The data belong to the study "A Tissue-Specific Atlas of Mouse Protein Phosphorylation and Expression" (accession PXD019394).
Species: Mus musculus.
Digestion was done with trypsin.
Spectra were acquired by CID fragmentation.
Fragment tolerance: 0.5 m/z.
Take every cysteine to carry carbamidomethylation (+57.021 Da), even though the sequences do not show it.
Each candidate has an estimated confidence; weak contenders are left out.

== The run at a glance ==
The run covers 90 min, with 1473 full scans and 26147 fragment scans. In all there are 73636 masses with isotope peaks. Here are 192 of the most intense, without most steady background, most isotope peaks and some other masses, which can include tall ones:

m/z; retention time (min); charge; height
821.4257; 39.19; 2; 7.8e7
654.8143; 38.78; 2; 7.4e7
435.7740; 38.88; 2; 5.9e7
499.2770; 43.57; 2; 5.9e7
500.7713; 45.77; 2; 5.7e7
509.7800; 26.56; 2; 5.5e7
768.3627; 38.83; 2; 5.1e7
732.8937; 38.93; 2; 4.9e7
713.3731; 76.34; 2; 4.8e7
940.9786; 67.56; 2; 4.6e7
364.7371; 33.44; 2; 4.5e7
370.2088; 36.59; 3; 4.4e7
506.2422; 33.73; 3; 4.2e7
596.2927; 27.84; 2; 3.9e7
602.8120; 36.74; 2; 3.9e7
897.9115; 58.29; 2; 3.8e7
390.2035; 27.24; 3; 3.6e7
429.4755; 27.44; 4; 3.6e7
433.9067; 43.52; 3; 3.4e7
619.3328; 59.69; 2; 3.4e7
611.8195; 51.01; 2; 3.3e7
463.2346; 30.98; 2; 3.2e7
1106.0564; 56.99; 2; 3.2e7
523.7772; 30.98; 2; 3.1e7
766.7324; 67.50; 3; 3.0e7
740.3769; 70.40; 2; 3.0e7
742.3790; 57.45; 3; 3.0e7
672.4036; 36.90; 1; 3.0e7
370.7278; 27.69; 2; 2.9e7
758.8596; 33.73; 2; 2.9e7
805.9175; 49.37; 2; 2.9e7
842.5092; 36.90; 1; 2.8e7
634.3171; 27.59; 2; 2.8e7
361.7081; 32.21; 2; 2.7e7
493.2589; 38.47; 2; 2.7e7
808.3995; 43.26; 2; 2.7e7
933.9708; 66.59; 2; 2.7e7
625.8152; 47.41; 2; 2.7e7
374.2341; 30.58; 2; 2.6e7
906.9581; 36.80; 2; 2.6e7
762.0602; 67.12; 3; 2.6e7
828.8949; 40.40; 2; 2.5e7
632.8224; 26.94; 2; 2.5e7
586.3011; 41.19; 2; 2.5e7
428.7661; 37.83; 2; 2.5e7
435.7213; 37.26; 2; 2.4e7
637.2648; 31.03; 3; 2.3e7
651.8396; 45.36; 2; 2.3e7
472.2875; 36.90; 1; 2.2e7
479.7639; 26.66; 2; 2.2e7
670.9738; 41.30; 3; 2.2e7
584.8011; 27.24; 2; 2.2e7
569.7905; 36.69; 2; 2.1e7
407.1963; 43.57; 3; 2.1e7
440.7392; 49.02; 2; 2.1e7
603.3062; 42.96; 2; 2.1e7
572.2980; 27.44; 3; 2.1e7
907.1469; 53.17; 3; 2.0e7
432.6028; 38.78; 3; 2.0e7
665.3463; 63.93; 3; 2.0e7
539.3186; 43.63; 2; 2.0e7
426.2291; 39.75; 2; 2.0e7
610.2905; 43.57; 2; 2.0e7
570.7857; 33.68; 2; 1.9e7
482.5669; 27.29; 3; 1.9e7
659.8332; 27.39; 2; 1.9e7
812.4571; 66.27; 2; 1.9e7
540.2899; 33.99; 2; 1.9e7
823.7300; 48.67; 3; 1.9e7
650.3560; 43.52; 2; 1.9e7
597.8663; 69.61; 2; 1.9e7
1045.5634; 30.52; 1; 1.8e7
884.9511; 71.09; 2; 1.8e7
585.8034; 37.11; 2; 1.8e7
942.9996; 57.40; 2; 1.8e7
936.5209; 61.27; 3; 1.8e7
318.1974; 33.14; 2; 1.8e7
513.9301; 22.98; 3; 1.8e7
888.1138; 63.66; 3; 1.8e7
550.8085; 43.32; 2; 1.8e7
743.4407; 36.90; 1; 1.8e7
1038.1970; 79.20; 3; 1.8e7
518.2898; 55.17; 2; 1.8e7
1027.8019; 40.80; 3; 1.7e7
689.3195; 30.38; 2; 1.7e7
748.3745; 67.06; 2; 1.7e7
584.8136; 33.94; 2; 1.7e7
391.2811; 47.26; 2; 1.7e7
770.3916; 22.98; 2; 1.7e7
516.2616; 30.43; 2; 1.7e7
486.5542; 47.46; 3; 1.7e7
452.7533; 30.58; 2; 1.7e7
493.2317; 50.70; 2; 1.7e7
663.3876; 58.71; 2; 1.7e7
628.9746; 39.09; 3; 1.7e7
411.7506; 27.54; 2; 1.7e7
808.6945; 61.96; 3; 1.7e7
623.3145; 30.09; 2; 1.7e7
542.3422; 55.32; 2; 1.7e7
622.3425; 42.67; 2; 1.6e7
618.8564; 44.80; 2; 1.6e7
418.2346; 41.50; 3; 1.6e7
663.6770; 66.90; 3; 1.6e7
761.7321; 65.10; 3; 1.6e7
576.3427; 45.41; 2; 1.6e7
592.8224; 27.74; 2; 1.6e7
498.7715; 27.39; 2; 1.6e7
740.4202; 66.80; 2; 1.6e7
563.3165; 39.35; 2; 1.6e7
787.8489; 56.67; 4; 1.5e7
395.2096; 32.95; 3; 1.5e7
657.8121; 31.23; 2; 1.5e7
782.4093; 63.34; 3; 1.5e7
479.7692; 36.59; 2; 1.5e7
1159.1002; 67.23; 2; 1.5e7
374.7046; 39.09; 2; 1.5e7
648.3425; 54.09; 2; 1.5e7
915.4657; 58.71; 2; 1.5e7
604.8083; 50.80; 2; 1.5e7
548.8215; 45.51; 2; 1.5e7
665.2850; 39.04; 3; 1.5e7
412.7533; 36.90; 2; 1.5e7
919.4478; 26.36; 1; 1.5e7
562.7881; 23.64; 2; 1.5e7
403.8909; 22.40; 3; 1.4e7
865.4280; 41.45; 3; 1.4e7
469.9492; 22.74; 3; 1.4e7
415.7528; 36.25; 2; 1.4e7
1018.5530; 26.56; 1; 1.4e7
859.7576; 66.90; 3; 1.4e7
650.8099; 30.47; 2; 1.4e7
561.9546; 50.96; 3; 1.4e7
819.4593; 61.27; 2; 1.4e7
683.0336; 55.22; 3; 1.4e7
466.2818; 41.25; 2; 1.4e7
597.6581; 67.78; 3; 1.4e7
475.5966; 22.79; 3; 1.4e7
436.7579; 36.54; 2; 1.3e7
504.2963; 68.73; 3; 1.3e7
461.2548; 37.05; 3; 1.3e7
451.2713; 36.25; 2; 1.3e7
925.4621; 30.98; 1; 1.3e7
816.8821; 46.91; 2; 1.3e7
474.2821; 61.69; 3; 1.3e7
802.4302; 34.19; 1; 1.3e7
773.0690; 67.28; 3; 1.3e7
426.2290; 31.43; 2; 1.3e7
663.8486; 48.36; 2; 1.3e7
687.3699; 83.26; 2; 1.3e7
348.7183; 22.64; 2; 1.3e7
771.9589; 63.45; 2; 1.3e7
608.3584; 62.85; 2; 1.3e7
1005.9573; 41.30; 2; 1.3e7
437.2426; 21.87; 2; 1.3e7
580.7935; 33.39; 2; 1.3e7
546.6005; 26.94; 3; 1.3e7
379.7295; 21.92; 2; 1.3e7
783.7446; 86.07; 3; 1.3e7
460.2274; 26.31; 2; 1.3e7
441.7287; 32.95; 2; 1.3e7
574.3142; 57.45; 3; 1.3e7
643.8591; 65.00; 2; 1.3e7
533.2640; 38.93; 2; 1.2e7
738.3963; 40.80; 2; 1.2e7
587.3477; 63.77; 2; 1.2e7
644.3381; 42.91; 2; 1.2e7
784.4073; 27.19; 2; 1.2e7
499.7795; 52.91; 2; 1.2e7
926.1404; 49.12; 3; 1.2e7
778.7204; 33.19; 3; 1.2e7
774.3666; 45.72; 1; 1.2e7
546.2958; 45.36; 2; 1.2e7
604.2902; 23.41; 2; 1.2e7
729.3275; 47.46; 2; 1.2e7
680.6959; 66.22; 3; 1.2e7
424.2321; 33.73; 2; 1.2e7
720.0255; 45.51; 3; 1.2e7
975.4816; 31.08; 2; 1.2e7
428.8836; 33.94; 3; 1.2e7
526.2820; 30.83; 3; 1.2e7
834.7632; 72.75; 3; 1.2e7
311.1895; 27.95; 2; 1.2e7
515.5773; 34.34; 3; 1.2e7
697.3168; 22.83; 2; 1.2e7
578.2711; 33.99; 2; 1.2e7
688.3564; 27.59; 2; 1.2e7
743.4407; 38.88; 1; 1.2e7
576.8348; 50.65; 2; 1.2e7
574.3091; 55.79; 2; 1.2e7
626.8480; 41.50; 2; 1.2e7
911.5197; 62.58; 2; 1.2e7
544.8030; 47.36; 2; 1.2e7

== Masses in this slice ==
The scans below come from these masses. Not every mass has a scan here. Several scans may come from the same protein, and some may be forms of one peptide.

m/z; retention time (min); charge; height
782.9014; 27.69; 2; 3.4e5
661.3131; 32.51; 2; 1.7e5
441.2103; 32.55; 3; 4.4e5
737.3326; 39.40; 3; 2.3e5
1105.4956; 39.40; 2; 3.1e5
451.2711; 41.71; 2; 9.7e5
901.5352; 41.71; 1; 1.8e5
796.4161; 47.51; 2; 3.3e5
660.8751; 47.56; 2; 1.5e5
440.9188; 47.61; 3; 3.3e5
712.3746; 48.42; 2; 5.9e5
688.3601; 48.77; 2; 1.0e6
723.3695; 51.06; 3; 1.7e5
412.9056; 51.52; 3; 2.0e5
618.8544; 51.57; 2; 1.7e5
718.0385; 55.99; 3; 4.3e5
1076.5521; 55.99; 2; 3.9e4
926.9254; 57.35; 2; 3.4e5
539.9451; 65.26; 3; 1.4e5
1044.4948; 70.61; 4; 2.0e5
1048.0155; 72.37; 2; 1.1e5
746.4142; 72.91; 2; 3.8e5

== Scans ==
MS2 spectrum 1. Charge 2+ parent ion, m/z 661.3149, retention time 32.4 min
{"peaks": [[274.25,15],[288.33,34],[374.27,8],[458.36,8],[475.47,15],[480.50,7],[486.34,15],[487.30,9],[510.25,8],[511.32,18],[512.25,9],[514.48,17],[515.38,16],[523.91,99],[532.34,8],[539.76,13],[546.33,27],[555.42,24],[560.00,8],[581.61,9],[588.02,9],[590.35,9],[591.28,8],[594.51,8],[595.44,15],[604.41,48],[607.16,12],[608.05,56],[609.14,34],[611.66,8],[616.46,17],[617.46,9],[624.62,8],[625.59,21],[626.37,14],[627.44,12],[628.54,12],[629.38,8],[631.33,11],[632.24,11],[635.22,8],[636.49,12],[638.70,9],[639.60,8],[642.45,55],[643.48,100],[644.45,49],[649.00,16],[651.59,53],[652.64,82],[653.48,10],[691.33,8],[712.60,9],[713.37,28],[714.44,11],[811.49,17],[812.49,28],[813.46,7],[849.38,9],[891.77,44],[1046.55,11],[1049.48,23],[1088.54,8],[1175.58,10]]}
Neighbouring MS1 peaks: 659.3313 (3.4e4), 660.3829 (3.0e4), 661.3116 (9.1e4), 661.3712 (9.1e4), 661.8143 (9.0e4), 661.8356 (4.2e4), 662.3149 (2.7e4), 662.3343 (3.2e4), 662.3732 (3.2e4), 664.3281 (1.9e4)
Interpreted peaks:
475.47,y8++
510.25,b5
511.32,y4
523.91,y9++
588.02,y11++
652.64,p-H2O++
713.37,y6
714.44,y6 13C
811.49,b8
812.49,y7
813.46,y7 13C
1046.55,y9
1088.54,b10
1175.58,b11
Candidates:
#1 FGAPHVSDNYSK: very high, 99%

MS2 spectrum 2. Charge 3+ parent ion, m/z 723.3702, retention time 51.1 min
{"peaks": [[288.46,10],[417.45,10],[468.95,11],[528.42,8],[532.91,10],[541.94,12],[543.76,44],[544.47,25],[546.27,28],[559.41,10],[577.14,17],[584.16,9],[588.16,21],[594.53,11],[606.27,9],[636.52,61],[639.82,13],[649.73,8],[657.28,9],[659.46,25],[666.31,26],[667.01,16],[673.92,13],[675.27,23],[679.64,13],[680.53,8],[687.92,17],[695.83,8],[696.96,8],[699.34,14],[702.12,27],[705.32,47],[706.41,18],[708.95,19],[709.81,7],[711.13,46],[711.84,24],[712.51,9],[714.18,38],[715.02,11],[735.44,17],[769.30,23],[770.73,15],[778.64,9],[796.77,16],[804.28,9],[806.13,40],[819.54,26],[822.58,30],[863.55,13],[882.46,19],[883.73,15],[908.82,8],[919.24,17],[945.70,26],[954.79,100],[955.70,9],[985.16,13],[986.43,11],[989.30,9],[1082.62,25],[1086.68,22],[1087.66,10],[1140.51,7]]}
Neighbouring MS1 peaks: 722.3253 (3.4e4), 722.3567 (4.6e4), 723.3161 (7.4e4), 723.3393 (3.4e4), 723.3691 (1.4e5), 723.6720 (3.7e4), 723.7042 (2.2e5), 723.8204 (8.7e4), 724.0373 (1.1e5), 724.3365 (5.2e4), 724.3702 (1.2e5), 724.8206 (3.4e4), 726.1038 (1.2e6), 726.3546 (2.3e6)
Interpreted peaks:
541.94,b10++
543.76,y9++
559.41,y4-H2O
594.53,y10++
702.12,y12++
705.32,y5
706.41,y5 13C
770.73,y13++
796.77,b15++
819.54,y6
883.73,y15++
908.82,b17-H2O++
919.24,y16++
954.79,y17++
1082.62,b10
1086.68,y9
1087.66,y9 13C
Candidates:
#1 LM(+15.99)AALLHTNTPGINQELCR: very high, 99%

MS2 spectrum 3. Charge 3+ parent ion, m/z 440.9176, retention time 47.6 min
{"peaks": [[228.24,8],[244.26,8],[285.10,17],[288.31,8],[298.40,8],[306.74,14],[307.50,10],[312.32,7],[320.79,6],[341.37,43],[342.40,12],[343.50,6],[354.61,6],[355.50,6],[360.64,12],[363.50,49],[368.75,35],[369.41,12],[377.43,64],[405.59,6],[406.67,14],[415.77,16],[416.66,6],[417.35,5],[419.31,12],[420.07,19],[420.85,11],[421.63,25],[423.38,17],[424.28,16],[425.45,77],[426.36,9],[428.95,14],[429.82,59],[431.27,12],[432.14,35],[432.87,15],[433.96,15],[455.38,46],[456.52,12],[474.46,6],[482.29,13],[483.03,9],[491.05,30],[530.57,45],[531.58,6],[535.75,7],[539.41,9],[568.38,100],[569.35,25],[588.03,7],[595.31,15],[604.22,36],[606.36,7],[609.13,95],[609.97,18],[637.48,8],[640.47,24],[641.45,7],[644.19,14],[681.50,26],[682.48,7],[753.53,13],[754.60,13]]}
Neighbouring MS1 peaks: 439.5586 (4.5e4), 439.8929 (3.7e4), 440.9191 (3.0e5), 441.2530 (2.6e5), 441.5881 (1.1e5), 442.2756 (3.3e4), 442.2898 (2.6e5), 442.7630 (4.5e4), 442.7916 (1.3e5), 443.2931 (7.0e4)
Interpreted peaks:
228.24,y4++
244.26,y2
285.10,y5++
320.79,b5++
341.37,y3 or y6++
377.43,b6++
433.96,b7++
455.38,y4
456.52,y4 13C
491.05,b8++
530.57,y9++
539.41,b9++
568.38,y5
569.35,y5 13C
588.03,b10++
604.22,y10++
640.47,b5
641.45,b5 13C
681.50,y6
682.48,y6 13C
753.53,b6
Candidates:
#1 NFHQLLLNPPK: very high, 99%

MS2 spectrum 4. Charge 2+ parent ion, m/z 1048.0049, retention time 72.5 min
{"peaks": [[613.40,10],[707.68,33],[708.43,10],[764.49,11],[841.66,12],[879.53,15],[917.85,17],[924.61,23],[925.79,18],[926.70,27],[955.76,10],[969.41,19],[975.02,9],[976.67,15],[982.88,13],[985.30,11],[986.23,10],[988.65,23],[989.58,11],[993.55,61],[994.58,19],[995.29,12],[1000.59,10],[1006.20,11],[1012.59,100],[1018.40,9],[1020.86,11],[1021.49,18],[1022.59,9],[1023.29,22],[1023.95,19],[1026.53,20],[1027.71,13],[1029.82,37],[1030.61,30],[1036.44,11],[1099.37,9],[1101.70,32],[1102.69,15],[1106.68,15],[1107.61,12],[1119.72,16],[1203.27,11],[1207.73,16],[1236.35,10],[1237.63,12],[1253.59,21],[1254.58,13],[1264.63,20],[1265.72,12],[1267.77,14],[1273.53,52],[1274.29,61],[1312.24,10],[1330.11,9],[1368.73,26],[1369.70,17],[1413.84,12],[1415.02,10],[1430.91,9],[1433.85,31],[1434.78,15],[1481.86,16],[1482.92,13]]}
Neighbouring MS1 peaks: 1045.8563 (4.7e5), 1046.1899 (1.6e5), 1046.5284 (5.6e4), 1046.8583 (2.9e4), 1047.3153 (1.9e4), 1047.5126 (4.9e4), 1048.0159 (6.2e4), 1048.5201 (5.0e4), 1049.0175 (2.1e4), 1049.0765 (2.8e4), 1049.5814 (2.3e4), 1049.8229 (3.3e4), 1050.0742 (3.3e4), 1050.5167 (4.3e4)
Interpreted peaks:
613.40,b5
764.49,y6
841.66,b7
879.53,y7
988.65,b8
989.58,b8 13C
1101.70,b9
1102.69,b9 13C
1237.63,y10-NH3
Candidates:
#1 LEQEILDFIN(+0.98)DNNNQFK: low, 60%
#2 LEQEILDFINDNNNQFK with an M+1 precursor: very low, 15%
#3 none of these: very low, 25%
The extra dalton could be deamidation or an isotope peak.

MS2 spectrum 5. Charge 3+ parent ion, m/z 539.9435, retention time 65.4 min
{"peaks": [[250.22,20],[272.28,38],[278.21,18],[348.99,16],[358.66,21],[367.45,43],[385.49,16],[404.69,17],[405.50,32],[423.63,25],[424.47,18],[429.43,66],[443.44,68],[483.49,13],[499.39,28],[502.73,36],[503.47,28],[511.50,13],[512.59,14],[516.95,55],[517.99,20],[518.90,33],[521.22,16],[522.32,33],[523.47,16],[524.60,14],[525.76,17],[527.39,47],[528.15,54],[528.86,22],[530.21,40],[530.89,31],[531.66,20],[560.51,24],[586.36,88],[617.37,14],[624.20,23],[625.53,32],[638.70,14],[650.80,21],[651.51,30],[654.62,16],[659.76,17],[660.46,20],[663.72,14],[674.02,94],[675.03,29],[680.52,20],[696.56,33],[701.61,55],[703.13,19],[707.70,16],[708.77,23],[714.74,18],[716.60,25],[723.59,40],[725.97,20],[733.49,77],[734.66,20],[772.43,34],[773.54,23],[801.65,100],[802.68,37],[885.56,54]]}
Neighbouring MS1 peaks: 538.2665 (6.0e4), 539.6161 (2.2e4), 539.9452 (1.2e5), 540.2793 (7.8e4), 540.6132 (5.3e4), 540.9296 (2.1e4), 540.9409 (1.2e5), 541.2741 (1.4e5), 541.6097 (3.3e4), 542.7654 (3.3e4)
Interpreted peaks:
250.22,y4++
272.28,y2
385.49,y3
443.44,b8++
499.39,y4
516.95,b9++
560.51,b10++
586.36,y5
617.37,b11++
674.02,b12++
733.49,y6
734.66,y6 13C
772.43,b7
885.56,b8
Candidates:
#1 MHAIN(+0.98)GFLFSNLPR: high, 90%

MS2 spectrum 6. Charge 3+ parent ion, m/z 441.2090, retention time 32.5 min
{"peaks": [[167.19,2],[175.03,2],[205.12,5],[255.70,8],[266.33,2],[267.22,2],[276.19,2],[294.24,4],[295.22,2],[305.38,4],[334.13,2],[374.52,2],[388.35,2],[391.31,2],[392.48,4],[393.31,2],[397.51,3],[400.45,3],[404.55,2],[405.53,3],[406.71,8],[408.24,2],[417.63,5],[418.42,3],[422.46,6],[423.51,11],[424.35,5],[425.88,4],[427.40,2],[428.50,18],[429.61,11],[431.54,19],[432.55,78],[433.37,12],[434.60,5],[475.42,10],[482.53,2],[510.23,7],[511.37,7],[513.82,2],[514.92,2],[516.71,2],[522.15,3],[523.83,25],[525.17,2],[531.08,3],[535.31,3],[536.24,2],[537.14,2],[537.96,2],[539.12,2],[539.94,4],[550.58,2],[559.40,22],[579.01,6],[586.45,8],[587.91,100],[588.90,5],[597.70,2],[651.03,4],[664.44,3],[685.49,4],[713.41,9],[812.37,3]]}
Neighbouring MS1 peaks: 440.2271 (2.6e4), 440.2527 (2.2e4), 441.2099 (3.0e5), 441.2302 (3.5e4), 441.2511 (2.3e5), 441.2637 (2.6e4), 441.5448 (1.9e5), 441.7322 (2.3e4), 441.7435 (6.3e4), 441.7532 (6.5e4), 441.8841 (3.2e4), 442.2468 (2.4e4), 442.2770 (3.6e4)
Same neutral mass as scan 1, at another charge and at about the same time. Shared peaks include that scan's b5, y4, y6, y7, y8++, y9++ and y11++.
Interpreted peaks:
205.12,b2
255.70,b5++
276.19,b3
475.42,y8++
510.23,b5
511.37,y4
523.83,y9++
559.40,y10++
587.91,y11++
713.41,y6
812.37,y7
Candidates:
#1 FGAPHVSDNYSK: very high, 99%

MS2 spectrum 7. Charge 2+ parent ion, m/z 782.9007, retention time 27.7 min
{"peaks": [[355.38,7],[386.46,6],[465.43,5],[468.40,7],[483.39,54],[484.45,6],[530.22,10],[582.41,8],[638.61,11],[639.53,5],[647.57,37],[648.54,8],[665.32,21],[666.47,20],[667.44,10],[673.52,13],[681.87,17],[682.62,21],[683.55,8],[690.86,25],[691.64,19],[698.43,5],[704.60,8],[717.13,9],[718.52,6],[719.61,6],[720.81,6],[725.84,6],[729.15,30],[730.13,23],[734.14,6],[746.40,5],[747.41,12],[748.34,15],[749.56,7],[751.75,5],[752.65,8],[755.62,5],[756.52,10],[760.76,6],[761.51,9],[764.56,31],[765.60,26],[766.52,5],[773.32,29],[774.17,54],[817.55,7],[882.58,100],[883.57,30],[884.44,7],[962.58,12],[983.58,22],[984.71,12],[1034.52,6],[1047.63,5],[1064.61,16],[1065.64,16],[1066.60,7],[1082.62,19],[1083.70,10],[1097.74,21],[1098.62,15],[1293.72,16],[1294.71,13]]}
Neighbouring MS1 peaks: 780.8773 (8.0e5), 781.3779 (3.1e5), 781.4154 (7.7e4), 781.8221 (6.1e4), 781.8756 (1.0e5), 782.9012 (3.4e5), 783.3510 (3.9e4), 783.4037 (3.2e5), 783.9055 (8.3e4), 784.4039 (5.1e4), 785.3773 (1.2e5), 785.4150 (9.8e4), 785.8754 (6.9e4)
Interpreted peaks:
386.46,y4
465.43,y5-H2O
468.40,b5
483.39,y5
484.45,y5 13C
582.41,b6
638.61,y13-H2O++
647.57,y13++
665.32,b7-H2O
690.86,y14++
698.43,y7
774.17,p-H2O++
882.58,y9
883.57,y9 13C
983.58,y10
984.71,y10 13C
1064.61,b11-H2O
1082.62,b11
1083.70,b11 13C
1097.74,y11
1098.62,y11 13C
1293.72,y13
1294.71,y13 13C
Candidates:
#1 PSSPVNTPSSQPPAAK: very high, 99%

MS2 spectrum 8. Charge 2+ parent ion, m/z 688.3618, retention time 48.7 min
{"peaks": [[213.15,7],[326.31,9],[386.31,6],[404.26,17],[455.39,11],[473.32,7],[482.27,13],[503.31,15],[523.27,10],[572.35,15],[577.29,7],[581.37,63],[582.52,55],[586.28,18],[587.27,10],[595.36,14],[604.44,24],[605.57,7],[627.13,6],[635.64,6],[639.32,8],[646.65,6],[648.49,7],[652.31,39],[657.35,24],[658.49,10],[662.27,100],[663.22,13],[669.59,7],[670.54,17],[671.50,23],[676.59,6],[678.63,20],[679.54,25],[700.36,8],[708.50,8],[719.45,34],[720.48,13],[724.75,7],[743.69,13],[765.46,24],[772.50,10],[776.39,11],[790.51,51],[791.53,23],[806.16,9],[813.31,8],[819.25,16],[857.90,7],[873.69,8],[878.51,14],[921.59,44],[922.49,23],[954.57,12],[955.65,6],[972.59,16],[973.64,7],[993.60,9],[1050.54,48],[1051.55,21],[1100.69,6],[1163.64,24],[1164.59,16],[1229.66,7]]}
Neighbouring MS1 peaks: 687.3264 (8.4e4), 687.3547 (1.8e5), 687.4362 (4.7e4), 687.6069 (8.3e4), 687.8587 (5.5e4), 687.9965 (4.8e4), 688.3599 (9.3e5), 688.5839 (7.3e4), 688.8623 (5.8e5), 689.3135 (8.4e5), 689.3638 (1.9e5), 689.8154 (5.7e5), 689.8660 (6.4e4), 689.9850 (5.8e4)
Interpreted peaks:
213.15,b2
326.31,b3
386.31,y3-H2O
404.26,y3
455.39,b4
503.31,y4
586.28,b5
604.44,y5
605.57,y5 13C
657.35,b6
658.49,b6 13C
679.54,p-H2O++
719.45,y6
720.48,y6 13C
772.50,b7
790.51,y7
791.53,y7 13C
921.59,y8
922.49,y8 13C
954.57,b9-H2O
955.65,b9-H2O 13C
972.59,b9
973.64,b9 13C
1050.54,y9
1051.55,y9 13C
1100.69,b10
1163.64,y10
1164.59,y10 13C
1229.66,b11
Candidates:
#1 VLIEMADTVQEK: very high, 99%

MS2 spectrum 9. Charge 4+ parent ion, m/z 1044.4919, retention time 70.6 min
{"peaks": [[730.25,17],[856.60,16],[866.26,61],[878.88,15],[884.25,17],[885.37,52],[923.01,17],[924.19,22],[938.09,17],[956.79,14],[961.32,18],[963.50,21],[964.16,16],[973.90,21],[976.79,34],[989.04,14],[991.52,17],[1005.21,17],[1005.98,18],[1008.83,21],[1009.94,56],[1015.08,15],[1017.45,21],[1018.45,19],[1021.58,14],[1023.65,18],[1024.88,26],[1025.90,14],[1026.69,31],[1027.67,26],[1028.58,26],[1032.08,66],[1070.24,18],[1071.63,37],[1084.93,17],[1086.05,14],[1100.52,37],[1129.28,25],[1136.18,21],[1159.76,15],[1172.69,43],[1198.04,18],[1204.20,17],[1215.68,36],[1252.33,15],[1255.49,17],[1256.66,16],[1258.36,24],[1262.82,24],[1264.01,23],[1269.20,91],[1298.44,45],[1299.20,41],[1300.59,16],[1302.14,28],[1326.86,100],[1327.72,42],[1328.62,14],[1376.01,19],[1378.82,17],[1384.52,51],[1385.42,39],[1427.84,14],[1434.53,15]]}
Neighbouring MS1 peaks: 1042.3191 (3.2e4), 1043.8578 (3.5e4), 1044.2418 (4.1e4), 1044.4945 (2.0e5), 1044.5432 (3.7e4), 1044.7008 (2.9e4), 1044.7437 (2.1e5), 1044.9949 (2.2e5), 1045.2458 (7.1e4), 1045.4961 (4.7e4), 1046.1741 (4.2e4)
Interpreted peaks:
961.32,y8
963.50,b9
1071.63,y28+++
1084.93,y18++
1100.52,y29+++
1172.69,b22-H2O++ or y31+++
1215.68,y32+++
1298.44,y22++
1302.14,b24++
1326.86,y23++
1384.52,y24++
Candidates:
#1 SLAVCEESSTPFVDGPLDTQDIIQLHISCPSDKEEEK with an M+1 precursor: very low, 35%
#2 SLAVCEESSTPFVDGPLDTQDIIQ(+0.98)LHISCPSDKEEEK: very low, 30%
#3 none of these: very low, 35%

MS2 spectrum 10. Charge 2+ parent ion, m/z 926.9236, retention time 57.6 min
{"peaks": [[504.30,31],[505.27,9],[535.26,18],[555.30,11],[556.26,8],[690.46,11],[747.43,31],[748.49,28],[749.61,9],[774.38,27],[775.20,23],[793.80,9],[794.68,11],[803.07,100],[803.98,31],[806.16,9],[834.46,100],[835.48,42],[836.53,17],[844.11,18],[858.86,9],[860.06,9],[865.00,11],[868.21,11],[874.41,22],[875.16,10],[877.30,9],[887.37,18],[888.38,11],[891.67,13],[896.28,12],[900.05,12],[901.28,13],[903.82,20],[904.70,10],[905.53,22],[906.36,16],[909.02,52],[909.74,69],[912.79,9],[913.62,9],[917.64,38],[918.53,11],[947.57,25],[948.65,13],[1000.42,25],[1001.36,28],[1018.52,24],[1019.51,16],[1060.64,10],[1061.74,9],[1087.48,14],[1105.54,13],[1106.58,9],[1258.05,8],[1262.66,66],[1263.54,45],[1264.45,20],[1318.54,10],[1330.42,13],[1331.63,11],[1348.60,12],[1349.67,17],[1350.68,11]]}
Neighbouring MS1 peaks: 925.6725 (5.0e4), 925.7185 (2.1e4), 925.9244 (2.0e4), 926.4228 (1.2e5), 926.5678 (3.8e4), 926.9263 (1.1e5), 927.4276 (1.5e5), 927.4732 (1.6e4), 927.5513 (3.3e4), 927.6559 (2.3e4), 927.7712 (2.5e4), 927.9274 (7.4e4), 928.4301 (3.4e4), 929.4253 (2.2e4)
Interpreted peaks:
504.30,b5
505.27,b5 13C
535.26,y4
774.38,y13++
803.07,y14++
917.64,p-H2O++
1087.48,b10-H2O
1105.54,b10
1106.58,b10 13C
1262.66,y10
1263.54,y10 13C
1318.54,b12
1349.67,y11
1350.68,y11 13C
Candidates:
#1 TFGPTSPCAWNVCVTR: high, 90%

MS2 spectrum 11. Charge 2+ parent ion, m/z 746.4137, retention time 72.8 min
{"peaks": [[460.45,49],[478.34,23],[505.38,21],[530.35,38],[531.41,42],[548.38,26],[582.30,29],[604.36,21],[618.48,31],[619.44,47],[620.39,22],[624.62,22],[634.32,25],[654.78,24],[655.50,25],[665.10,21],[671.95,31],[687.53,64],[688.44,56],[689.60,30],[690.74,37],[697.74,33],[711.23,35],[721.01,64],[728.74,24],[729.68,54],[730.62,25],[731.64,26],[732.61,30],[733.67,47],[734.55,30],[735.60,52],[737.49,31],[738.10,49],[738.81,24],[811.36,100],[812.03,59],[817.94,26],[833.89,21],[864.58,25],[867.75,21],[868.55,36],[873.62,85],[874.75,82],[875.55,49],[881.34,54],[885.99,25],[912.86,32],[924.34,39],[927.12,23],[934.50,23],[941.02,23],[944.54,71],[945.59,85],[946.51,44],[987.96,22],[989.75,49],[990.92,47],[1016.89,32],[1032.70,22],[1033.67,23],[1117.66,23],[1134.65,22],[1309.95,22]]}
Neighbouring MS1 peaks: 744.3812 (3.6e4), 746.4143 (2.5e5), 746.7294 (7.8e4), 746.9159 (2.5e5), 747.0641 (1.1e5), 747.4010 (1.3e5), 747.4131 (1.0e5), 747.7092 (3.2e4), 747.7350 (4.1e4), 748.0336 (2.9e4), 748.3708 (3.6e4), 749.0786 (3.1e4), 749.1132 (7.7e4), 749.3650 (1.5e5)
Interpreted peaks:
460.45,y4
530.35,b5-H2O
548.38,b5
619.44,b6
620.39,b6 13C
654.78,y11++
687.53,y6
711.23,y12++
737.49,p-H2O++
873.62,y7
944.54,y8
1032.70,b9
Candidates:
#1 AIESFAWNITVLK: very high, 99%

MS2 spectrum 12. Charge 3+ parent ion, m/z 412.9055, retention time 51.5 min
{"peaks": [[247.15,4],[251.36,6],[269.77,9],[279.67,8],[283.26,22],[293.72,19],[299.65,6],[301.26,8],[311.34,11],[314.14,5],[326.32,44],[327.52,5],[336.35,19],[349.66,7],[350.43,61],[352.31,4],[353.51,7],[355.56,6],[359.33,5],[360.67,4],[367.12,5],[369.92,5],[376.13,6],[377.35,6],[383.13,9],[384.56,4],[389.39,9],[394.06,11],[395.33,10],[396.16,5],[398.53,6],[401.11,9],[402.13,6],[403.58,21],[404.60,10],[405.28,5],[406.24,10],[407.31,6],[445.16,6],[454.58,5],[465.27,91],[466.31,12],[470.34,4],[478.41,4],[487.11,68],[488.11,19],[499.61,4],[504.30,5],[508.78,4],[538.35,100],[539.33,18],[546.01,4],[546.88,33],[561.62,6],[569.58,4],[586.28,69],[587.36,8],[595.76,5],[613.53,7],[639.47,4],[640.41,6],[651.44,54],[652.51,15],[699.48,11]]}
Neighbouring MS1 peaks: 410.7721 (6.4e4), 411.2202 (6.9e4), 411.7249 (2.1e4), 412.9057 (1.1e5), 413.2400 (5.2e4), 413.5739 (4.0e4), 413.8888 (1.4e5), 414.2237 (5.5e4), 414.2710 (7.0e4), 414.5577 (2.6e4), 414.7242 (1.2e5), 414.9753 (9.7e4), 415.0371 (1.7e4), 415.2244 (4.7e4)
Interpreted peaks:
269.77,y4++
293.72,b5++
326.32,y5++
350.43,b6++
359.33,b3
504.30,y8++
538.35,y4
539.33,y4 13C
586.28,b5
587.36,b5 13C
651.44,y5
652.51,y5 13C
699.48,b6
Candidates:
#1 KTEQVIMFLK: very high, 99%

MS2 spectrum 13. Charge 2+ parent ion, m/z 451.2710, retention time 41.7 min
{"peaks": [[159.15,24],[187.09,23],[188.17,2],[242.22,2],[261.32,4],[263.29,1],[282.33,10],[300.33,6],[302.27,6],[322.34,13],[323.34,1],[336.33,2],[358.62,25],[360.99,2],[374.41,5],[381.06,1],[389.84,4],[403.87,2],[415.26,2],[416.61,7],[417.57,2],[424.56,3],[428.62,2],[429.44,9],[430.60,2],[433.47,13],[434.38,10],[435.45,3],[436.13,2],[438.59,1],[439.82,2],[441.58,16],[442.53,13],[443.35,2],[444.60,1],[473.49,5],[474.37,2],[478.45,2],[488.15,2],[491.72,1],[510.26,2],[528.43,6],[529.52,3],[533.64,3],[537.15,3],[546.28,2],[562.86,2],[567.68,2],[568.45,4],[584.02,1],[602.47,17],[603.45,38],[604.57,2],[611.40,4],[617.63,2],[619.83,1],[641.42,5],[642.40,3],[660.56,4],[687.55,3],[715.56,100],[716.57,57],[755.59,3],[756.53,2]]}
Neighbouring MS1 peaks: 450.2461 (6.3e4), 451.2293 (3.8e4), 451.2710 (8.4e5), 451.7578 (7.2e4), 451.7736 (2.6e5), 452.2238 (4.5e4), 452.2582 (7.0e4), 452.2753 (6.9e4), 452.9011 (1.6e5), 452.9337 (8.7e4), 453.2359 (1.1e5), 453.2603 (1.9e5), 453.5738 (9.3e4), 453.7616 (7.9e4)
Interpreted peaks:
159.15,a2
187.09,b2
261.32,y2
282.33,b3-H2O
300.33,b3
358.62,y6++
374.41,y3
429.44,b4
430.60,b4 13C
473.49,y4
474.37,y4 13C
528.43,b5
529.52,b5 13C
602.47,y5
641.42,b6
715.56,y6
716.57,y6 13C
755.59,b7
Candidates:
#1 SVLEVINK: high, 90%
#2 SVIDIINK: very low, 5%
More than one sequence is compatible with the scan.

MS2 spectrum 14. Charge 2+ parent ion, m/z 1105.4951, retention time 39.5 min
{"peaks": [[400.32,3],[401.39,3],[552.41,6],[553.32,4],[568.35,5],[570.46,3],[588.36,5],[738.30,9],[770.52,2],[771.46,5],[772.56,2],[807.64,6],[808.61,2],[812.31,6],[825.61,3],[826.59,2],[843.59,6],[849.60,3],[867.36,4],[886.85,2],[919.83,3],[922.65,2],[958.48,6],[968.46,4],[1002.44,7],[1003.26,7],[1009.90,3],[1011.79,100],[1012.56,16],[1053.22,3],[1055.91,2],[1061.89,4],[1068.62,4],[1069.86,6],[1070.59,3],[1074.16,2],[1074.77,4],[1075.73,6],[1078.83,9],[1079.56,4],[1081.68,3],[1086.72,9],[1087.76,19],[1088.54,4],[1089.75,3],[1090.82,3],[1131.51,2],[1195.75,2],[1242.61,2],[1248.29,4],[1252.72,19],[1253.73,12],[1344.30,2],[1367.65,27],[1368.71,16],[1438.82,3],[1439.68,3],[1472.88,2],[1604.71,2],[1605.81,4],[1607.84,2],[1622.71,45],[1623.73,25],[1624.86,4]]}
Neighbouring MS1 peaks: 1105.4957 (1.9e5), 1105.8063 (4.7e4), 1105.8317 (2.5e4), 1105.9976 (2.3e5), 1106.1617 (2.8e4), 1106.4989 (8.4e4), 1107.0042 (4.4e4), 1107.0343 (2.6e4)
Interpreted peaks:
568.35,y4
570.46,b6-H2O
588.36,b6
738.30,y6
843.59,b9
867.36,y7
958.48,b10
968.46,y8
1011.79,y19++
1079.56,y9-NH3
1195.75,y10
1242.61,b13
1252.72,y11
1253.73,y11 13C
1367.65,y12
1368.71,y12 13C
1438.82,y13
1472.88,b15
1604.71,y15-H2O
1605.81,y15-NH3
1622.71,y15
1623.73,y15 13C
Candidates:
#1 STPSSQPSAN(+0.98)GVQTEGLDYDR: very high, 99%

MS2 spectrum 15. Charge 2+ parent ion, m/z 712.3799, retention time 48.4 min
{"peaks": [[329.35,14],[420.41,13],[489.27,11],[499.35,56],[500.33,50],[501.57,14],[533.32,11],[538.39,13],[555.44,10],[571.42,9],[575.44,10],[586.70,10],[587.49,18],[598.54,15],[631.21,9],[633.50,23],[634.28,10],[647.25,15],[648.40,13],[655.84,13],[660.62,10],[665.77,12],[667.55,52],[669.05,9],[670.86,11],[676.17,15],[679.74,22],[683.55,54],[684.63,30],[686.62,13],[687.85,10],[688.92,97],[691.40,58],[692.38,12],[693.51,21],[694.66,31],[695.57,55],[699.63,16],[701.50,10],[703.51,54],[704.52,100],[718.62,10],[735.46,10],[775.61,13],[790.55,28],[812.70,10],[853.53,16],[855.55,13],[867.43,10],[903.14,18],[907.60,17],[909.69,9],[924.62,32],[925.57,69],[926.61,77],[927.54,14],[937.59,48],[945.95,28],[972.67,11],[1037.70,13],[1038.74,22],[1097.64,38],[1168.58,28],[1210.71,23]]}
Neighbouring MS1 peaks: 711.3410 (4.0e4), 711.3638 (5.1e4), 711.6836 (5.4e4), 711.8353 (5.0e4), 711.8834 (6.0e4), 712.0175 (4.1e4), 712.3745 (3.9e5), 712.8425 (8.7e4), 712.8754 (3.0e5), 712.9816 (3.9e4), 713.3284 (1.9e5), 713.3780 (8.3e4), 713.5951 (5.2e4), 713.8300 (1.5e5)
Interpreted peaks:
499.35,b5
571.42,y6
703.51,p-H2O++
853.53,b9
907.60,b10-NH3 or y10-H2O
924.62,b10
925.57,y10
1037.70,b11
1038.74,y11
Candidates:
#1 KADALPEGAALN(+0.98)GPV: low, 40%
#2 none of these: low, 60%

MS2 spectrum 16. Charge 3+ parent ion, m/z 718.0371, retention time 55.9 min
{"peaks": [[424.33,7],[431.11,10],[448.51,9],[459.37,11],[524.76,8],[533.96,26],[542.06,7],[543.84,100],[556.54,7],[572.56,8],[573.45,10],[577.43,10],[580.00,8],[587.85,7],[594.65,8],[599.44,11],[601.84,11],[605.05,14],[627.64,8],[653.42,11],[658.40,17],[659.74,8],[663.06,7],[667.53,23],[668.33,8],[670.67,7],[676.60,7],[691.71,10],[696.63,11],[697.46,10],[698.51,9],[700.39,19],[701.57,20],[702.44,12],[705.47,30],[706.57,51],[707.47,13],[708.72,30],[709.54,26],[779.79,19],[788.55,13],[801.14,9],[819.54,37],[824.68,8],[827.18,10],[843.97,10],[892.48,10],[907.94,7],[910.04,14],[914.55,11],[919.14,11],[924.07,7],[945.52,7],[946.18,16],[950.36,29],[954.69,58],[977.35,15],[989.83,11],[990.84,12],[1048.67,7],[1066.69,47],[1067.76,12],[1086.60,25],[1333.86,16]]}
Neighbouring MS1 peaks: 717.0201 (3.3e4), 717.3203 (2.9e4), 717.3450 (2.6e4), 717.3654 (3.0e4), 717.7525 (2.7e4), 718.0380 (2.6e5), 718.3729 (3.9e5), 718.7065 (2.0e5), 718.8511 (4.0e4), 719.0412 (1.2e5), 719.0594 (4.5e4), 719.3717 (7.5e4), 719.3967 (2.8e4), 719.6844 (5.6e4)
Compared with scan 2, the neutral mass is about 16.00 Da lighter. The peaks in common include that scan's y5, y6, y9, y9++, y10++, y16++ and y17++. Moved by the same mass, divided by the ion's charge: that scan's b10 to 1066.69, b10++ to 533.96, b15++ to 788.55.
Interpreted peaks:
533.96,b10++
543.84,y9++
573.45,b11-H2O++
577.43,y4
594.65,y10++
667.53,b13++
705.47,y5
788.55,b15++
819.54,y6
827.18,y14++
914.55,y7-H2O
919.14,y16++
945.52,y17-H2O++
954.69,y17++
989.83,b18++
1048.67,b10-H2O
1066.69,b10
1067.76,b10 13C
1086.60,y9
1333.86,b13
Candidates:
#1 LMAALLHTNTPGINQELCR: very high, 99%

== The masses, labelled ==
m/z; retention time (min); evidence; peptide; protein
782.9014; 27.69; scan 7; PSSPVNTPSSQPPAAK; Enah
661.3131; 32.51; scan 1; FGAPHVSDNYSK; Ppp6r2
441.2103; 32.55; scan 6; FGAPHVSDNYSK; Ppp6r2
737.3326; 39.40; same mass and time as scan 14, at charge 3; STPSSQPSAN(+0.98)GVQTEGLDYDR; Enah
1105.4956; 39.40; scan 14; STPSSQPSAN(+0.98)GVQTEGLDYDR; Enah
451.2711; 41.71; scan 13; SVLEVINK; Plcl1
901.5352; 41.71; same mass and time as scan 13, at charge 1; SVLEVINK; Plcl1
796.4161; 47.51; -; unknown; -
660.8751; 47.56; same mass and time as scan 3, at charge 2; NFHQLLLNPPK; Ppp6r2
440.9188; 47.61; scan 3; NFHQLLLNPPK; Ppp6r2
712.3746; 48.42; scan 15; KADALPEGAALN(+0.98)GPV (only a guess); Ppp6r2, if the peptide is right
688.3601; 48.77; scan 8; VLIEMADTVQEK; Plcl1
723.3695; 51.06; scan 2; LM(+15.99)AALLHTNTPGINQELCR; Ppp6r2
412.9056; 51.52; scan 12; KTEQVIMFLK; Ppp6r2
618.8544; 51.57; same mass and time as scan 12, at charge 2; KTEQVIMFLK; Ppp6r2
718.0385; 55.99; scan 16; LMAALLHTNTPGINQELCR; Ppp6r2
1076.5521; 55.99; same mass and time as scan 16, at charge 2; LMAALLHTNTPGINQELCR; Ppp6r2
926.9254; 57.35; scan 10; TFGPTSPCAWNVCVTR; Ppp6r2
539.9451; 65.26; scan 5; MHAIN(+0.98)GFLFSNLPR; Heph
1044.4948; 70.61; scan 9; SLAVCEESSTPFVDGPLDTQDIIQLHISCPSDKEEEK with an M+1 precursor (only a guess); R3hdm2, if the peptide is right
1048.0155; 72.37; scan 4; LEQEILDFIN(+0.98)DNNNQFK (uncertain); R3hdm2, if the peptide is right
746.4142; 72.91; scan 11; AIESFAWNITVLK; Plcl1

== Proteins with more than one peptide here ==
- Scans 1, 2, 3, 6, 10, 12 and 16: 5 peptides of Serine/threonine-protein phosphatase 6 regulatory subunit 2 (Ppp6r2, Q8R3Q2). These scans cover residues 135-144, 314-324, 349-367, 631-642 and 766-781 of its 923 residues. Scan 15 may belong here too.
- Scans 7 and 14: 2 peptides of Protein enabled homolog (Enah, Q03173). These scans cover residues 353-368 and 748-768 of its 802 residues.
- Scans 8, 11 and 13: 3 peptides of Inactive phospholipase C-like protein 1 (Plcl1, Q3USB7). These scans cover residues 471-478, 981-992 and 1024-1036 of its 1096 residues.